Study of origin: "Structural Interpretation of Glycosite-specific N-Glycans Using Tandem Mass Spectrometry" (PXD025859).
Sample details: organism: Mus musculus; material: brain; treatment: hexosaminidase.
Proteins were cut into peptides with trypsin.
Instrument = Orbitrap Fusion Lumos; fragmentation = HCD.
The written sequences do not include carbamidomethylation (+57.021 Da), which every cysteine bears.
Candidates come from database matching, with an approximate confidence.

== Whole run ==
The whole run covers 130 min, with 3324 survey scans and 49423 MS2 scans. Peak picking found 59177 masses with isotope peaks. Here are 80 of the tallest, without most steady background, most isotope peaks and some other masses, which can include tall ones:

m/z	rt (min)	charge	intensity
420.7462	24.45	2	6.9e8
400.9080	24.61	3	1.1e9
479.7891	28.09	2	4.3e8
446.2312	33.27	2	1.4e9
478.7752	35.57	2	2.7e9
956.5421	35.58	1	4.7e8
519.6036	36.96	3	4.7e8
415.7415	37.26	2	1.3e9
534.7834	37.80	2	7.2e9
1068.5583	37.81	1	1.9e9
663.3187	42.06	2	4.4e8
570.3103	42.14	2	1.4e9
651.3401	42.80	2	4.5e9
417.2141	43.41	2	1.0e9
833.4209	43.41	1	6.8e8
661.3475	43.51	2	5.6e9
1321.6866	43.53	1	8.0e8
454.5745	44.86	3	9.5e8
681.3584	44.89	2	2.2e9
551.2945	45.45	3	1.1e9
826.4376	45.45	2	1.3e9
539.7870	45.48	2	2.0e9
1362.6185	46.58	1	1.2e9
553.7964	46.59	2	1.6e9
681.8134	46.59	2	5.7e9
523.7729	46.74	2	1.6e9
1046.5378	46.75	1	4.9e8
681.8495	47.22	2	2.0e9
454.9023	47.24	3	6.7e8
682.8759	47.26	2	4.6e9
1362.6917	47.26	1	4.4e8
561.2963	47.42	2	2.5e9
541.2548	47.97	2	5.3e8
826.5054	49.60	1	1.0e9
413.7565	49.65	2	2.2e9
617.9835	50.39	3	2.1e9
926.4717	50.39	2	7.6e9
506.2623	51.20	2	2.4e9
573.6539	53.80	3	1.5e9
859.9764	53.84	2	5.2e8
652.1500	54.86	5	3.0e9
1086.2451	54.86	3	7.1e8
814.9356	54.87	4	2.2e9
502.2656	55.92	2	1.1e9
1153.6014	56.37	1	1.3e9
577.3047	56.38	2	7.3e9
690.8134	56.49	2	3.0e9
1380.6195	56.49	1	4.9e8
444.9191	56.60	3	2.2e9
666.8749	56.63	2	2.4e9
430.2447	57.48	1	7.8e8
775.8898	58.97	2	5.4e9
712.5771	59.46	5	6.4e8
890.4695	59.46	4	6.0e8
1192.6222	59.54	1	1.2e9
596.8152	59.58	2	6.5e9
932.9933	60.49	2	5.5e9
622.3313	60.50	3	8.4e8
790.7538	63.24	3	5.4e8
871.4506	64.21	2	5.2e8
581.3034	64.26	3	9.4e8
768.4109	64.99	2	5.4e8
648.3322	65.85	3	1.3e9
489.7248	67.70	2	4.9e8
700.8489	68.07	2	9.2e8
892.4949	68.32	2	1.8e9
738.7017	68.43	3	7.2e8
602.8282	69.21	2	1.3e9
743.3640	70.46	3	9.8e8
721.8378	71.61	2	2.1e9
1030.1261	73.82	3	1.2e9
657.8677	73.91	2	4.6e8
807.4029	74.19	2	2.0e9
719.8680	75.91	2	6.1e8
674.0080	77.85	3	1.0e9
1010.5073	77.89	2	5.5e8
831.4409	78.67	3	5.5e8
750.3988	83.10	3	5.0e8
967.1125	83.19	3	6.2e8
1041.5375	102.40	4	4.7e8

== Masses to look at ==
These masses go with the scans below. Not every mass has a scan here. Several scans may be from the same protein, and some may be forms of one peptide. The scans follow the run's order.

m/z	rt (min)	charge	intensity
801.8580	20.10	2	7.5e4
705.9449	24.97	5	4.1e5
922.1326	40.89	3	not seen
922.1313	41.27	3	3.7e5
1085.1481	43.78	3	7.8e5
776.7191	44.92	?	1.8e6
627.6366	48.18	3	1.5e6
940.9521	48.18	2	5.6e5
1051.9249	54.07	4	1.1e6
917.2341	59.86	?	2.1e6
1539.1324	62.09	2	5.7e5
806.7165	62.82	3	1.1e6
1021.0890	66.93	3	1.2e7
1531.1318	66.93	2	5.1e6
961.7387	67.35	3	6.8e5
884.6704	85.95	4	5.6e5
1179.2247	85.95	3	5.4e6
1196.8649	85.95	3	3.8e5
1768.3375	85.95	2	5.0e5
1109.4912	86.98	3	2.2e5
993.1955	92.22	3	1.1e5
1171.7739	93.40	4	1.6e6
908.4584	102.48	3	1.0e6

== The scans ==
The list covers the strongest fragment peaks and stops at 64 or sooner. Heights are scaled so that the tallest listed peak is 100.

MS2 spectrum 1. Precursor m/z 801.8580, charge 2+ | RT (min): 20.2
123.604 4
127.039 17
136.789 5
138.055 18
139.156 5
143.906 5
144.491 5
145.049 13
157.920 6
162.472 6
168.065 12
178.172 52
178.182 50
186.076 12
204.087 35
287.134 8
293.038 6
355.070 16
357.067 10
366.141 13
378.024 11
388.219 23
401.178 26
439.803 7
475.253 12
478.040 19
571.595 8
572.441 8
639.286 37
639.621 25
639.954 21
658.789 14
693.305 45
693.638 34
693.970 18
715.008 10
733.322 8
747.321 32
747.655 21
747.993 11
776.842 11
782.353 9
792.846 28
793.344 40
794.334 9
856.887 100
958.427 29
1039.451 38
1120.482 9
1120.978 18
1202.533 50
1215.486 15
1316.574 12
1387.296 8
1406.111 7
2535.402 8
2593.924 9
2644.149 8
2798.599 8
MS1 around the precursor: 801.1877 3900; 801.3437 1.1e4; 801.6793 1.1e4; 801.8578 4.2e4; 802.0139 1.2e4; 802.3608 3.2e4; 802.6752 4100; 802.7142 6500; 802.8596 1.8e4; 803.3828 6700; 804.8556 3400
Ranked matches: {"GTQNPSQDQGN[Deamidated]SPSGK": "25%", "GTQNPSQ[Deamidated]DQGNSPSGK": "15%", "GTQNPSQDQ[Deamidated]GNSPSGK": "15%"}
Too few site-determining ions to place the modification firmly.
Fragment ions for the first candidate: y4 at 388.219 | y5 at 475.253 | y12 at 1202.533 | y13 at 1316.574 | y13(2+) at 658.789 | b3 at 287.134 | b4 at 401.178 | b12 at 1215.486 | p-H2O(2+) at 792.846 | p-NH3(2+) at 793.344

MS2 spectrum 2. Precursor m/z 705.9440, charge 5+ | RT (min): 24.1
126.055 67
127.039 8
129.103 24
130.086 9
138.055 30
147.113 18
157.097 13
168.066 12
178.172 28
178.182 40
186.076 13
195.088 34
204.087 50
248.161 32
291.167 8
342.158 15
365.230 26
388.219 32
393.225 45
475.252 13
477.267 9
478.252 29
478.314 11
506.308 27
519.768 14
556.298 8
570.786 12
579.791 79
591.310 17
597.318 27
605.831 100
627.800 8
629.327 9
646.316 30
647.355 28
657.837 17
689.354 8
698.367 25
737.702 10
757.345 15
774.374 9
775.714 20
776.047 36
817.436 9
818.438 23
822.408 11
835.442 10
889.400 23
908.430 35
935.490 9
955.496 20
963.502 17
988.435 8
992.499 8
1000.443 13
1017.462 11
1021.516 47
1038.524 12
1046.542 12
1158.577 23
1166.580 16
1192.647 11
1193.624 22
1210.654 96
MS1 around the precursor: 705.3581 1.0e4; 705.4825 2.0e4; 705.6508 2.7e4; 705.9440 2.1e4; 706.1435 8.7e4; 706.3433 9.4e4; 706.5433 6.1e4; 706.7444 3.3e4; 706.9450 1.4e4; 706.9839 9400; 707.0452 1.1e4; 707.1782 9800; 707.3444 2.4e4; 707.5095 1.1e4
Ranked matches: {"GHFHMIVIHHKGGQAHHGTQNPSQDQGNSPSGK": "90%"}
Fragment ions: y1 at 147.113 | y3 at 291.167 | y4 at 388.219 | y5 at 475.252 | y7 at 646.316 | y8 at 774.374 | y9 at 889.400 | y10 at 1017.462 | b2 at 195.088 | b3 at 342.158 | b7 at 822.408 | b8 at 935.490 | b20(3+) at 737.702 | b21(3+) at 775.714 | y1-H2O at 129.103 | y1-NH3 at 130.086 | y8-NH3 at 757.345 | y10-NH3 at 1000.443 | b12-NH3(2+) at 689.354 | b21(3+) 13C at 776.047

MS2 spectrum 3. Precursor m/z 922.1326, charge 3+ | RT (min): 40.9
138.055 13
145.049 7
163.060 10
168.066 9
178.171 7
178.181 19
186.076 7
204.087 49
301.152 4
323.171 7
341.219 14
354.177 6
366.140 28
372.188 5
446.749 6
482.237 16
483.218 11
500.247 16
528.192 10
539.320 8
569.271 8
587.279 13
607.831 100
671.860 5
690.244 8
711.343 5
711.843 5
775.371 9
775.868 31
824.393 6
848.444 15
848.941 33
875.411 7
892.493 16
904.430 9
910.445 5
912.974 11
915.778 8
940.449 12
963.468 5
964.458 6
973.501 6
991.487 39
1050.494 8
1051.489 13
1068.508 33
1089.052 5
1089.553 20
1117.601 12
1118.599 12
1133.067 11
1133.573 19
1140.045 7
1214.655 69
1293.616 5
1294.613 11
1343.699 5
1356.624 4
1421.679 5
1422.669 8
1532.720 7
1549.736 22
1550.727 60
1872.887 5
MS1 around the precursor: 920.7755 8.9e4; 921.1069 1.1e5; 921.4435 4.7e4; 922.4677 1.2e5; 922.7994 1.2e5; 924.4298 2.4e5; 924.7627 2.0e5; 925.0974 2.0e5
Ranked matches: {"GSGVAQSPQQQPQQQ[Deamidated]PPQPQQPTPPK": "85%", "GSGVAQSPQQQPQQ[Deamidated]QPPQPQQPTPPK": "5%"}
Too few site-determining ions to place the modification firmly.
Fragment ions for the first candidate: y3 at 341.219 | y5 at 539.320 | y8 at 892.493 | y8(2+) at 446.749 | y10 at 1117.601 | y11 at 1214.655 | y11(2+) at 607.831 | y12 at 1343.699 | y15(2+) at 848.941 | y16(2+) at 912.974 | y19(2+) at 1089.553 | y20(2+) at 1133.067 | b4 at 301.152 | b5 at 372.188 | b6 at 500.247 | b7 at 587.279 | b10 at 940.449 | b11 at 1068.508 | b13 at 1293.616 | b14 at 1421.679 | b15 at 1550.727 | b18 at 1872.887 | b5-H2O at 354.177 | b6-H2O at 482.237 | b6-NH3 at 483.218 | b7-H2O at 569.271 | b11-H2O at 1050.494 | b11-NH3 at 1051.489 | b15-H2O at 1532.720 | int PPQ at 323.171 | y10 13C at 1118.599 | y20(2+) 13C at 1133.573

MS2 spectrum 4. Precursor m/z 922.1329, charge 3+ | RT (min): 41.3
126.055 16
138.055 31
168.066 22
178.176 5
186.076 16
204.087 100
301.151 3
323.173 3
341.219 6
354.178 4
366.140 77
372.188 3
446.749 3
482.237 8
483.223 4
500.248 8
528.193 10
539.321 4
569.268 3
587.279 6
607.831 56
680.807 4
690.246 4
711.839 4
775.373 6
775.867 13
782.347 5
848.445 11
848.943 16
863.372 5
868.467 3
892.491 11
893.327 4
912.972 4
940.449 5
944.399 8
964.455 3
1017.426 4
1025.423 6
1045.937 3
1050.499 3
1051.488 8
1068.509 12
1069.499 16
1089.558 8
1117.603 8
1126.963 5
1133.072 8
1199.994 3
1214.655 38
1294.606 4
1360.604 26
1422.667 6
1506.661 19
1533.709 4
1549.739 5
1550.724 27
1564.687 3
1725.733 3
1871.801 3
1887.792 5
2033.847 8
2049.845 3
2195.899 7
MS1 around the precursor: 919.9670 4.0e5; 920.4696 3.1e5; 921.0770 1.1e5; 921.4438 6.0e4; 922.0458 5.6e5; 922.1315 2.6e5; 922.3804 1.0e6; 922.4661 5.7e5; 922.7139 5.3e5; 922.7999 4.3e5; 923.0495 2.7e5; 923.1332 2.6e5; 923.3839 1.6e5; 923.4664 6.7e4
The same precursor as scan 3 and at about the same time. A modification may sit on another residue here, which would move the fragments between the two sites. Recurring here: that scan's y8(2+), y10, y11, y11(2+), y15(2+), y16(2+), y19(2+) and y20(2+).
Ranked matches: {"GSGVAQSPQQQPQ[Deamidated]QQPPQPQQPTPPK": "80%", "GSGVAQSPQQQPQQ[Deamidated]QPPQPQQPTPPK": "10%", "GSGVAQSPQQQ[Deamidated]PQQQPPQPQQPTPPK": "5%"}
Too few site-determining ions to place the modification firmly.
Fragment ions for the first candidate: y3 at 341.219 | y5 at 539.321 | y8 at 892.491 | y8(2+) at 446.749 | y10 at 1117.603 | y11 at 1214.655 | y11(2+) at 607.831 | y15(2+) at 848.943 | y16(2+) at 912.972 | y19(2+) at 1089.558 | y20(2+) at 1133.072 | b4 at 301.151 | b5 at 372.188 | b6 at 500.248 | b7 at 587.279 | b10 at 940.449 | b11 at 1068.509 | b13 at 1294.606 | b14 at 1422.667 | b15 at 1550.724 | b5-H2O at 354.178 | b6-H2O at 482.237 | b6-NH3 at 483.223 | b7-H2O at 569.268 | b11-H2O at 1050.499 | b11-NH3 at 1051.488 | b15-NH3 at 1533.709 | int QPP at 323.173

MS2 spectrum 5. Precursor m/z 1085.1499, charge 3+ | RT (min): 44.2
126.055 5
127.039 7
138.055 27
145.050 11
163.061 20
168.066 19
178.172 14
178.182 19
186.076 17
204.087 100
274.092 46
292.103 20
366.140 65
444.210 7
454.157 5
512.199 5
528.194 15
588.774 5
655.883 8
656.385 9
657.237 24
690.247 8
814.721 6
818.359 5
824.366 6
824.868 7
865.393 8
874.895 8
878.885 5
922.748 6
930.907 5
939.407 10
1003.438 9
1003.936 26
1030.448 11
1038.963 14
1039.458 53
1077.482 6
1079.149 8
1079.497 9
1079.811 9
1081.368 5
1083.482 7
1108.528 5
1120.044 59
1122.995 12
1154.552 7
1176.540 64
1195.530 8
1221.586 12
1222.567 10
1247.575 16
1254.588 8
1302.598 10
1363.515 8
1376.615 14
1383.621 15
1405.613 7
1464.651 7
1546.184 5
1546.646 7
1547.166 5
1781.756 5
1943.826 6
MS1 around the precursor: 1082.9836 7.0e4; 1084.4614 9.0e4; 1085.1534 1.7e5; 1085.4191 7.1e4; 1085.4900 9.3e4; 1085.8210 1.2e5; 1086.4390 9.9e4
Ranked matches: {"ATEAAPQPHEASGEAEATEQAPDVSEQADTSK picked at isotope +1": "55%", "ATEAAPQPHEASGEAEATEQ[Deamidated]APDVSEQADTSK": "25%"}
The 1 Da shift has two readings: isotope or deamidation.
Fragment ions for the first candidate: y8 at 865.393 | y10 at 1079.497 | y11 at 1176.540 | y11(2+) at 588.774 | b5 at 444.210 | b13 at 1247.575 | b14 at 1376.615 | b17(2+) at 824.366 | b18(2+) at 874.895 | b19(2+) at 939.407 | b20(2+) at 1003.438 | b21(2+) at 1038.963 | b19-NH3(2+) at 930.907 | b21-NH3(2+) at 1030.448 | p-NH3(3+) at 1079.149 | b17(2+) 13C at 824.868 | b20(2+) 13C at 1003.936 | b21(2+) 13C at 1039.458

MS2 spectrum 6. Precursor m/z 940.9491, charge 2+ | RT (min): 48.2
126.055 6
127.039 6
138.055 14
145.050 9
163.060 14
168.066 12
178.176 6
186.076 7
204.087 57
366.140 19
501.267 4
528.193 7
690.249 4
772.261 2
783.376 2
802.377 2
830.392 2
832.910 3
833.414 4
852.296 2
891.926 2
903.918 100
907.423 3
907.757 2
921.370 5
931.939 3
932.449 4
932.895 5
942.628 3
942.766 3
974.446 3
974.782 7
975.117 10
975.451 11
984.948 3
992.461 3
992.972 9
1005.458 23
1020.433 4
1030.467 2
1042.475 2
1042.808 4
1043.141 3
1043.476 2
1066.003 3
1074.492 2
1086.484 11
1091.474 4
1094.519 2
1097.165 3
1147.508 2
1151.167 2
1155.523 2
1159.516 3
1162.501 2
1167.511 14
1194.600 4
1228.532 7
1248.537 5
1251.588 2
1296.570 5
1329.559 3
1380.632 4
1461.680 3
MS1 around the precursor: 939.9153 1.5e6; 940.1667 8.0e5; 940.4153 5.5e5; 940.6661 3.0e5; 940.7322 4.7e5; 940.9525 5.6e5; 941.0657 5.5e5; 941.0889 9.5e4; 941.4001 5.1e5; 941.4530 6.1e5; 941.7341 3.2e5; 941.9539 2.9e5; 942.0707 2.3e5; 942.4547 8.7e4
Ranked matches: {"TDVLGVHEAEAEEPEAGK": "90%"}
Fragment ions: y5 at 501.267 | y8 at 830.392 | y10 at 1030.467 | y11 at 1159.516 | y12 at 1296.570 | y15(2+) at 783.376 | y16(2+) at 832.910 | b12 at 1251.588 | b13 at 1380.632 | b8-H2O at 833.414 | p-H2O(2+) at 931.939 | p-H2O(2+) 13C at 932.449

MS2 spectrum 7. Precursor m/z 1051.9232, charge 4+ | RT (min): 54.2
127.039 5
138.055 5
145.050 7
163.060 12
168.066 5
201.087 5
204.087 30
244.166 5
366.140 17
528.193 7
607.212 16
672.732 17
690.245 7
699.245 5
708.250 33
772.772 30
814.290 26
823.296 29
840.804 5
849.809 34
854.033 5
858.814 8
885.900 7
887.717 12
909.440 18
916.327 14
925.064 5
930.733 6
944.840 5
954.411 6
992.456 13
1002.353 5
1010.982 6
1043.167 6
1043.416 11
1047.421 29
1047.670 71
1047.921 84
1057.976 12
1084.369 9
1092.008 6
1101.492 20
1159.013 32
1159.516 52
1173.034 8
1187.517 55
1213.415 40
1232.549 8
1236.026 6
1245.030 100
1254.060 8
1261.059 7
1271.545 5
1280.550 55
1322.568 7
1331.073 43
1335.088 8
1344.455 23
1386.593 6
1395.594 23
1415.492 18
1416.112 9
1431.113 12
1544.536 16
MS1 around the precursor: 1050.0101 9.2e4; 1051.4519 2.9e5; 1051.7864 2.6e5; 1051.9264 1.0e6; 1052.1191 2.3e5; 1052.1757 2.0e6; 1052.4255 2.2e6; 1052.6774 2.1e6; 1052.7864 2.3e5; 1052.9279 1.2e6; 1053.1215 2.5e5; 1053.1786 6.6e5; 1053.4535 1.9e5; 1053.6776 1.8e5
Ranked matches: {"DLHDDDEDEEMAETADGDSMNVEESSQGSTTSDHLQHK": "90%"}
Fragment ions: y16(2+) at 885.900 | y18(2+) at 992.456 | y19(2+) at 1057.976 | y20(2+) at 1101.492 | y21(2+) at 1159.013 | y22(2+) at 1187.517 | y23(2+) at 1245.030 | y24(2+) at 1280.550 | y24(3+) at 854.033 | y25(2+) at 1331.073 | y25(3+) at 887.717 | y26(2+) at 1395.594 | y26(3+) at 930.733 | y27(2+) at 1431.113 | y27(3+) at 954.411 | b9 at 1084.369 | b10 at 1213.415 | b10(2+) at 607.212 | b11 at 1344.455 | b11(2+) at 672.732 | b12 at 1415.492 | b12(2+) at 708.250 | b13 at 1544.536 | b13(2+) at 772.772 | b14(2+) at 823.296 | b15(2+) at 858.814 | b16(2+) at 916.327 | b17(2+) at 944.840 | b18(2+) at 1002.353 | y23-H2O(2+) at 1236.026 | y24-H2O(2+) at 1271.545 | y25-NH3(2+) at 1322.568 | y26-H2O(2+) at 1386.593 | b12-H2O(2+) at 699.245 | b14-H2O(2+) at 814.290 | b15-H2O(2+) at 849.809 | p-H2O(4+) at 1047.421 | p-NH3(4+) at 1047.670 | int AE at 201.087 | p-NH3(4+) 13C at 1047.921 | y21(2+) 13C at 1159.516

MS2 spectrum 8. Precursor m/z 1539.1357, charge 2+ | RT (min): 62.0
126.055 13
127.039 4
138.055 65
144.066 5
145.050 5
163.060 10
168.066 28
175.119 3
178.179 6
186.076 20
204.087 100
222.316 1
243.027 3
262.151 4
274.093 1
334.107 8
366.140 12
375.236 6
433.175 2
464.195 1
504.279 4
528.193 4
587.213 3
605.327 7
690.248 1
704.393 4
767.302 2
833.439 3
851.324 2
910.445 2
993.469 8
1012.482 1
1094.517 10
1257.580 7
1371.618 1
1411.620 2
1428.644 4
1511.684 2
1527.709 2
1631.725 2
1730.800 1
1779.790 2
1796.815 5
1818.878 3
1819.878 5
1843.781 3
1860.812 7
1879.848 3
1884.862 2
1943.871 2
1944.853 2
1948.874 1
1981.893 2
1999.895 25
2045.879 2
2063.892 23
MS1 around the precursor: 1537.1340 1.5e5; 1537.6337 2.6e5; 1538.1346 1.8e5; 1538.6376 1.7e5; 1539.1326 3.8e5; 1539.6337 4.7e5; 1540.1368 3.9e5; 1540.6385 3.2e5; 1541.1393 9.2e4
Ranked matches: {"DAM[Oxidation]VGNYTCEVTELSR with an N-glycan of about 1216 Da, composition not settled": "90%"}
Fragment ions: y1 at 175.119 | y2 at 262.151 | y3 at 375.236 | y4 at 504.279 | y5 at 605.327 | y6 at 704.393 | y7 at 833.439 | y8 at 993.469 | y9 at 1094.517 | y10 at 1257.580 | y11 at 1371.618 | y12 at 1428.644 | y13 at 1527.709 | b3 at 334.107 | b4 at 433.175 | b7 at 767.302 | y12-NH3 at 1411.620 | b6-NH3 at 587.213 | b8-NH3 at 851.324 | oxonium HexNAc fragment at 138.055 | oxonium HexNAc fragment at 144.066 | oxonium HexNAc-2H2O at 168.066 | oxonium HexNAc-H2O at 186.076 | oxonium HexNAc at 204.087 | oxonium HexHexNAc at 366.140 | oxonium Hex2HexNAc at 528.193 | Y0 at 1860.812 | Y1 at 2063.892

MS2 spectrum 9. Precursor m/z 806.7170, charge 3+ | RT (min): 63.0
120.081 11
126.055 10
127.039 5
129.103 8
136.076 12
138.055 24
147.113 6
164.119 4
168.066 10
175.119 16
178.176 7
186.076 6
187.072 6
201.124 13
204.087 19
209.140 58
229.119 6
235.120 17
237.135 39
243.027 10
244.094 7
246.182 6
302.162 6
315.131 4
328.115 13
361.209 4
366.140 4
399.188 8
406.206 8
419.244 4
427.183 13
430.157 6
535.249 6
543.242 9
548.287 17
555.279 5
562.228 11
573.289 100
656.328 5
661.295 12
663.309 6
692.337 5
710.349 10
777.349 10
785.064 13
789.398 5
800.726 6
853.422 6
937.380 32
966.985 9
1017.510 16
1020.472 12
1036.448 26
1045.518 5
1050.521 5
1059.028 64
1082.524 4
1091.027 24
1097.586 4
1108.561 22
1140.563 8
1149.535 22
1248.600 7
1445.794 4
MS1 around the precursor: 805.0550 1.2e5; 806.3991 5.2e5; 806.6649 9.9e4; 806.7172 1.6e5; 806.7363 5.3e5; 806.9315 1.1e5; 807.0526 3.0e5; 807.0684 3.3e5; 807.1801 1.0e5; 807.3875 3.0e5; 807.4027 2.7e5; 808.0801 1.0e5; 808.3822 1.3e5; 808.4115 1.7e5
Ranked matches: {"GEQDLISNGQQVLVCNQEGSSR": "99%"}
Fragment ions: y1 at 175.119 | y4 at 406.206 | y5 at 535.249 | y6 at 663.309 | y7 at 777.349 | y8 at 937.380 | y9 at 1036.448 | y10 at 1149.535 | y11 at 1248.600 | b2 at 187.072 | b3 at 315.131 | b4 at 430.157 | b5 at 543.242 | b6 at 656.328

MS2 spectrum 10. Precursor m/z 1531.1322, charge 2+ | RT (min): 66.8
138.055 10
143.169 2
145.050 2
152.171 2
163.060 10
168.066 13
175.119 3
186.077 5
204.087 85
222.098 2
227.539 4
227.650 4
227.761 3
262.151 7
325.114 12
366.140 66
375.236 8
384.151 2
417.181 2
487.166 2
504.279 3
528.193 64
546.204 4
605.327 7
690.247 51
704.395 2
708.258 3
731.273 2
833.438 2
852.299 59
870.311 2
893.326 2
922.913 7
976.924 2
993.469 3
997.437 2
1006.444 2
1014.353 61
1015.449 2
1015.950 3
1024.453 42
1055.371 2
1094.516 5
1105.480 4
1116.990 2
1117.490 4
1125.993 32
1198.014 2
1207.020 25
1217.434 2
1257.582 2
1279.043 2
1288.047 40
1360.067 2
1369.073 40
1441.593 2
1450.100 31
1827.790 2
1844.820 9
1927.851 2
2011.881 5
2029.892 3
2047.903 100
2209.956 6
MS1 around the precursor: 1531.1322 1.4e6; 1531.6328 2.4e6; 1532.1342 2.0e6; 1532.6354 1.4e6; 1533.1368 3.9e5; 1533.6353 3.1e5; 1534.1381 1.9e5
Ranked matches: {"DAMVGN[Glycan:HexNAc2Hex5]YTCEVTELSR": "90%"}
Fragment ions: y1 at 175.119 | y2 at 262.151 | y3 at 375.236 | y4 at 504.279 | y5 at 605.327 | y6 at 704.395 | y7 at 833.438 | y8 at 993.469 | y9 at 1094.516 | y10 at 1257.582 | b4 at 417.181 | oxonium HexNAc fragment at 138.055 | oxonium HexNAc-2H2O at 168.066 | oxonium HexNAc-H2O at 186.077 | oxonium HexNAc at 204.087 | oxonium HexHexNAc at 366.140 | oxonium Hex2HexNAc at 528.193 | Y0(2+) at 922.913 | Y1(2+) at 1024.453 | Y2(2+) at 1125.993 | Y3(2+) at 1207.020 | Y4(2+) at 1288.047 | Y5(2+) at 1369.073 | Y0 at 1844.820 | Y1 at 2047.903

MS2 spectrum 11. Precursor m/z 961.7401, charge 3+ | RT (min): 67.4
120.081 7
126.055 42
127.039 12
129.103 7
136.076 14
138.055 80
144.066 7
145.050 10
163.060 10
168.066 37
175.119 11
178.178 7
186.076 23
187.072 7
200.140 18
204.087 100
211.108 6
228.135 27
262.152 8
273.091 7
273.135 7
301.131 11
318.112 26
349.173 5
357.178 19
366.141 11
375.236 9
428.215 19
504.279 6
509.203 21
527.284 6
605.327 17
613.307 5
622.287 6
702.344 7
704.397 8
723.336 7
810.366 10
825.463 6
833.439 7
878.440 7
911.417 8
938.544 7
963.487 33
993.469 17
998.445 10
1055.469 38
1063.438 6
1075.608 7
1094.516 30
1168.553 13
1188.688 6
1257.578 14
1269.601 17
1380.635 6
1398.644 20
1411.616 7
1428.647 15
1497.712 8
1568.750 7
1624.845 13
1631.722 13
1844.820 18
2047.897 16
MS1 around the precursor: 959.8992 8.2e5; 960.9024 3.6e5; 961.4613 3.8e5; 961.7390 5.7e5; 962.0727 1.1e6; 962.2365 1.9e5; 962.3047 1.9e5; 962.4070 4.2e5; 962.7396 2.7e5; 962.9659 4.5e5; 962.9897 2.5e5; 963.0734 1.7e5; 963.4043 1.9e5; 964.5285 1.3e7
Ranked matches: {"DAMVGNYTCEVTELSR carrying about 1038 Da of N-glycan of unsettled composition": "90%"}
Fragment ions: y1 at 175.119 | y2 at 262.152 | y3 at 375.236 | y4 at 504.279 | y5 at 605.327 | y6 at 704.397 | y7 at 833.439 | y8 at 993.469 | y9 at 1094.516 | y10 at 1257.578 | y12 at 1428.647 | b2 at 187.072 | b3 at 318.112 | y12-NH3 at 1411.616 | oxonium HexNAc fragment at 138.055 | oxonium HexNAc fragment at 144.066 | oxonium HexNAc-2H2O at 168.066 | oxonium HexNAc-H2O at 186.076 | oxonium HexNAc at 204.087 | oxonium HexHexNAc at 366.141 | Y0 at 1844.820 | Y1 at 2047.897 | imm. Y at 136.076

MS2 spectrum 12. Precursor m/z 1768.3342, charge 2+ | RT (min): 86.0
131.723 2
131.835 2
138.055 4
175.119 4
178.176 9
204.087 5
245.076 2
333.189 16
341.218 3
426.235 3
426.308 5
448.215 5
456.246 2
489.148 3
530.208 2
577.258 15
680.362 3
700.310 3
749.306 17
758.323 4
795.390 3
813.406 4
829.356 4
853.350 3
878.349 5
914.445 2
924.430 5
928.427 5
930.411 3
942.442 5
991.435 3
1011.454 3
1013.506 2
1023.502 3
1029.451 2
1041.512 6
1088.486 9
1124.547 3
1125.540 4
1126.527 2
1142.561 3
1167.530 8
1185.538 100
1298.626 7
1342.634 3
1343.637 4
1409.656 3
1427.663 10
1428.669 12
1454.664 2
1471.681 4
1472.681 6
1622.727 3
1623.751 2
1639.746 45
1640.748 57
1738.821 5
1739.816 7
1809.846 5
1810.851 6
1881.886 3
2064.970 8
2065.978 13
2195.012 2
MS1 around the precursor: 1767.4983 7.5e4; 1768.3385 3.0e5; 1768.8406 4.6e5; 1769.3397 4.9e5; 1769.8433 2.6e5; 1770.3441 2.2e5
Ranked matches: {"LGLGIDEDEVTAEEPSAAVPDEIPPLEGDEDASR": "99%"}
Fragment ions: y1 at 175.119 | y3 at 333.189 | y4 at 448.215 | y5 at 577.258 | y7 at 749.306 | y8 at 878.349 | y9 at 991.435 | y10 at 1088.486 | y11 at 1185.538 | y12 at 1298.626 | y13 at 1427.663 | y15 at 1639.746 | y16 at 1738.821 | y17 at 1809.846 | y20 at 2064.970 | b4 at 341.218 | b8 at 813.406 | b9 at 942.442 | b10 at 1041.512 | b11 at 1142.561 | b13 at 1342.634 | b14 at 1471.681 | y11-H2O at 1167.530 | y13-H2O at 1409.656 | y15-NH3 at 1622.727 | b7-H2O at 680.362 | b8-H2O at 795.390 | b9-H2O at 924.430 | b10-H2O at 1023.502 | b11-H2O at 1124.547 | a9 at 914.445 | int DE at 245.076 | int PSAAV at 426.235 | int DEDE at 489.148 | b13 13C at 1343.637 | y13 13C at 1428.669 | b14 13C at 1472.681 | y15 13C at 1640.748 | y16 13C at 1739.816 | y17 13C at 1810.851 | y20 13C at 2065.978

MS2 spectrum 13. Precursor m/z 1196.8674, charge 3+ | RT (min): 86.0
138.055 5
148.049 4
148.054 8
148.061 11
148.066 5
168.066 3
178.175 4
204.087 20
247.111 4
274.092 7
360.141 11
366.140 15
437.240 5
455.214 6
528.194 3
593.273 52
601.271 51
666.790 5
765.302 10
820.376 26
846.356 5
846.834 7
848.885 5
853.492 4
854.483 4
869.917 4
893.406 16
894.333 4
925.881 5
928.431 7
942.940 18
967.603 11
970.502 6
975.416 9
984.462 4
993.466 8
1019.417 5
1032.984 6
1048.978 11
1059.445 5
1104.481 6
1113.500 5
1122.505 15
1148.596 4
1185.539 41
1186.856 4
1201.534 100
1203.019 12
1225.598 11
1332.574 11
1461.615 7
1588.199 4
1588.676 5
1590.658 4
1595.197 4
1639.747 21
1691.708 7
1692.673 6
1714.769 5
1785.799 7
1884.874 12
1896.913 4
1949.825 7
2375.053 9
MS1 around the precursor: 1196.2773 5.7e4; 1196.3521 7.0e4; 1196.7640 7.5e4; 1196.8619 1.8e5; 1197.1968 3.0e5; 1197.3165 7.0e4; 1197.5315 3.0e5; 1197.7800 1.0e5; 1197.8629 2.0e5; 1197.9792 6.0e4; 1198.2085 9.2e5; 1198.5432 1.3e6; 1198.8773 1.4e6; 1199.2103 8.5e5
Ranked matches: {"LGLGIDEDEVTAEEPSAAVPDEIPPLEGDEDASR with an iron(III) ion in place of three protons (+52.911 Da) (unlocalised)": "40%"}
Fragment ions: y11 at 1185.539 | y11(2+) at 593.273 | y15 at 1639.747 | y15(2+) at 820.376 | y16(2+) at 869.917 | y19(2+) at 984.462 | y20(2+) at 1032.984 | b19 at 1949.825 | int EIPP at 437.240 | int PDEI at 455.214

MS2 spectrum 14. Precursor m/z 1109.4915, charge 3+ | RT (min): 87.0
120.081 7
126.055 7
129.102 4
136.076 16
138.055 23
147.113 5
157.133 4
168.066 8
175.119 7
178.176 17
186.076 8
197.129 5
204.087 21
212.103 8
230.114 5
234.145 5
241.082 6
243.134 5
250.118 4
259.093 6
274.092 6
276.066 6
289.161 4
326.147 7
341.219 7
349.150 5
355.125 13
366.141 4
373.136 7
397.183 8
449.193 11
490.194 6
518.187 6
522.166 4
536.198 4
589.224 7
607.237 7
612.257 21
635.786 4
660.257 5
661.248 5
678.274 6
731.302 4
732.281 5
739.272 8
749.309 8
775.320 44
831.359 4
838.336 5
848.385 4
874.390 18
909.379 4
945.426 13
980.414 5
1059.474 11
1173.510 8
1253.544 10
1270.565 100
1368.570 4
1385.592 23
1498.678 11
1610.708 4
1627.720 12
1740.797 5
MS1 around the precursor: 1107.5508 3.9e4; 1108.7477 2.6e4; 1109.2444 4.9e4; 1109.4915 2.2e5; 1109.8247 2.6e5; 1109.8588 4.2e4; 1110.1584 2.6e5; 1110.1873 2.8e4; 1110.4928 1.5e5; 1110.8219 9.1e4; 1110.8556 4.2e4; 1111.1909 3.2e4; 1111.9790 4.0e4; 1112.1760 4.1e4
Ranked matches: {"EENYAAAVDCYTQAIELDPNNAVYYCNR": "99%"}
Fragment ions: y1 at 175.119 | y2 at 289.161 | y3 at 449.193 | y4 at 612.257 | y5 at 775.320 | y6 at 874.390 | y7 at 945.426 | y8 at 1059.474 | y9 at 1173.510 | y10 at 1270.565 | y10(2+) at 635.786 | y11 at 1385.592 | y12 at 1498.678 | y13 at 1627.720 | y14 at 1740.797 | b2 at 259.093 | b3 at 373.136 | b4 at 536.198 | b5 at 607.237 | b6 at 678.274 | b7 at 749.309 | b8 at 848.385 | y10-NH3 at 1253.544 | y11-NH3 at 1368.570 | b2-H2O at 241.082 | b3-H2O at 355.125 | b4-H2O at 518.187 | b5-H2O at 589.224 | b6-H2O at 660.257 | b6-NH3 at 661.248 | b7-H2O at 731.302 | b7-NH3 at 732.281 | b8-NH3 at 831.359 | int PN at 212.103 | int TQ at 230.114 | int IE at 243.134 | int DC at 276.066 | int PNN at 326.147 | int NYA at 349.150 | int PNNA at 397.183 | imm. Y at 136.076

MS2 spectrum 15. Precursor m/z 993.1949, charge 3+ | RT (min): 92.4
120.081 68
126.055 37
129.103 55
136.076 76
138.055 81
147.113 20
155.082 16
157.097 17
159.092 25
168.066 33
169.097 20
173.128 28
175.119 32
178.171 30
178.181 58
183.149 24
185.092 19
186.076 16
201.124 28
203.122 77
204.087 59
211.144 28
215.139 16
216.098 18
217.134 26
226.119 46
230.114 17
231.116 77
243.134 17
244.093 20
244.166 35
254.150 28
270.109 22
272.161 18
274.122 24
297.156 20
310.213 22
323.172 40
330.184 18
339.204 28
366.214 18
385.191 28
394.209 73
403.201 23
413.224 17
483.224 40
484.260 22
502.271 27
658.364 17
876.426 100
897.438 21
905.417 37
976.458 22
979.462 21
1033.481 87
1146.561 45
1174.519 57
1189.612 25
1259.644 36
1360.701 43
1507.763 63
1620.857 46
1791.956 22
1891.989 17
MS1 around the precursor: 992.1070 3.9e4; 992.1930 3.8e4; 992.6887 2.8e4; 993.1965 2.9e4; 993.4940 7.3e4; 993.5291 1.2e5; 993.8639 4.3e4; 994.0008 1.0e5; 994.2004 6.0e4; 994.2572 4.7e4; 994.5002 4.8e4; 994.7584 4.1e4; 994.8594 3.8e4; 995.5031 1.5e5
Ranked matches: {"MVVTAVGVNSQTGIIFTLLGAGGEEEEKK": "99%"}
Fragment ions: y1 at 147.113 | y8 at 905.417 | y9 at 976.458 | y10 at 1033.481 | y11 at 1146.561 | y12 at 1259.644 | y13 at 1360.701 | y14 at 1507.763 | y15 at 1620.857 | y18 at 1891.989 | b2 at 231.116 | b3 at 330.184 | b5 at 502.271 | b7 at 658.364 | y1-H2O at 129.103 | b4-H2O at 413.224 | b5-H2O at 484.260 | a2 at 203.122 | int GGE at 244.093 | int VTA-H2O at 254.150 | int VTA at 272.161 | imm. F at 120.081

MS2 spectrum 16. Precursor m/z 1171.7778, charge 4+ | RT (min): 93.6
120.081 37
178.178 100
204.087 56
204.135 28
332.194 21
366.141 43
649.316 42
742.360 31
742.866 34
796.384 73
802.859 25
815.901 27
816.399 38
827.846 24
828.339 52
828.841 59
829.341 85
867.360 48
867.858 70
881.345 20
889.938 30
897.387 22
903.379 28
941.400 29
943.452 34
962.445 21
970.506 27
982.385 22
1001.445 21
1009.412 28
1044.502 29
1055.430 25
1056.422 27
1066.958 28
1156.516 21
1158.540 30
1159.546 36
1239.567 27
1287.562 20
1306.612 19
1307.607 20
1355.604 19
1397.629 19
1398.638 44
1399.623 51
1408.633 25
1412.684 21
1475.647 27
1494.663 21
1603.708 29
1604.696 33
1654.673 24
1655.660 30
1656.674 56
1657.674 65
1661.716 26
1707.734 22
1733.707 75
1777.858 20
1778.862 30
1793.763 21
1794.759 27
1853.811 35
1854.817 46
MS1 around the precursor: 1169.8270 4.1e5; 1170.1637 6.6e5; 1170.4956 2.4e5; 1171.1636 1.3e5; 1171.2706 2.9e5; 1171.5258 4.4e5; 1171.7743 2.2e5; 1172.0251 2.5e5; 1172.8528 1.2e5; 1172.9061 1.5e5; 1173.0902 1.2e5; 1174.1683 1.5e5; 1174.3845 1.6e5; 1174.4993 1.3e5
Ranked matches: {"FYECIDPTSGERFPLSEVMNRSQCESLVFNESMPWENAK": "30%"}
Fragment ions: y3 at 332.194 | y8 at 962.445 | y19(2+) at 1156.516 | b6 at 828.339 | b35(3+) at 1408.633 | imm. F at 120.081

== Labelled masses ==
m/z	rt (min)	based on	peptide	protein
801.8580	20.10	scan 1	GTQNPSQDQGN[Deamidated]SPSGK (only a guess)	SEMG2 (or a close relative), if the peptide is right
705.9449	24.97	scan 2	GHFHMIVIHHKGGQAHHGTQNPSQDQGNSPSGK	SEMG2
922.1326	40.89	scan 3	GSGVAQSPQQQPQQQ[Deamidated]PPQPQQPTPPK (site uncertain)	Pacs1
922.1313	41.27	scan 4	GSGVAQSPQQQPQ[Deamidated]QQPPQPQQPTPPK (site uncertain)	Pacs1
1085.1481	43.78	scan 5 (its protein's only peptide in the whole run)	ATEAAPQPHEASGEAEATEQAPDVSEQADTSK picked at isotope +1 (uncertain)	Ccar2, if the peptide is right (rests on one peptide)
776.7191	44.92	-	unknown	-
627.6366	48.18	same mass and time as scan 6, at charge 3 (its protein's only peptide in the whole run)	TDVLGVHEAEAEEPEAGK	Ksr1 (rests on one peptide)
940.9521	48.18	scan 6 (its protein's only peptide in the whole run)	TDVLGVHEAEAEEPEAGK	Ksr1 (rests on one peptide)
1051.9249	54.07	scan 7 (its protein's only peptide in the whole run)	DLHDDDEDEEMAETADGDSMNVEESSQGSTTSDHLQHK	Ppp1r2 (rests on one peptide)
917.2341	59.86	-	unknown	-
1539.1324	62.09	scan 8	DAM[Oxidation]VGNYTCEVTELSR with an N-glycan of about 1216 Da, composition not settled	Cd47 (or a close relative)
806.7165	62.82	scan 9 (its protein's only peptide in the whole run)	GEQDLISNGQQVLVCNQEGSSR	Naxd (rests on one peptide)
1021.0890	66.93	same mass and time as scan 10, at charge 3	DAMVGN[Glycan:HexNAc2Hex5]YTCEVTELSR	Cd47 (or a close relative)
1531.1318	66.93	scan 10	DAMVGN[Glycan:HexNAc2Hex5]YTCEVTELSR	Cd47 (or a close relative)
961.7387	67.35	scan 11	DAMVGNYTCEVTELSR plus an N-glycan near 1038 Da; its composition is open	Cd47 (or a close relative)
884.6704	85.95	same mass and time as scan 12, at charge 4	LGLGIDEDEVTAEEPSAAVPDEIPPLEGDEDASR	Hsp90ab1
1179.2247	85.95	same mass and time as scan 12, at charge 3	LGLGIDEDEVTAEEPSAAVPDEIPPLEGDEDASR	Hsp90ab1
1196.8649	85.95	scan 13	LGLGIDEDEVTAEEPSAAVPDEIPPLEGDEDASR, carrying an iron(III) ion in place of three protons (+52.911 Da) at an undetermined site (only a guess)	Hsp90ab1, if the peptide is right
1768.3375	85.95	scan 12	LGLGIDEDEVTAEEPSAAVPDEIPPLEGDEDASR	Hsp90ab1
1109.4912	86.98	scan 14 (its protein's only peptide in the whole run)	EENYAAAVDCYTQAIELDPNNAVYYCNR	Sgtb (rests on one peptide)
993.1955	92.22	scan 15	MVVTAVGVNSQTGIIFTLLGAGGEEEEKK	Atp2b2 (or a close relative)
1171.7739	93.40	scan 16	FYECIDPTSGERFPLSEVMNRSQCESLVFNESMPWENAK (only a guess)	-
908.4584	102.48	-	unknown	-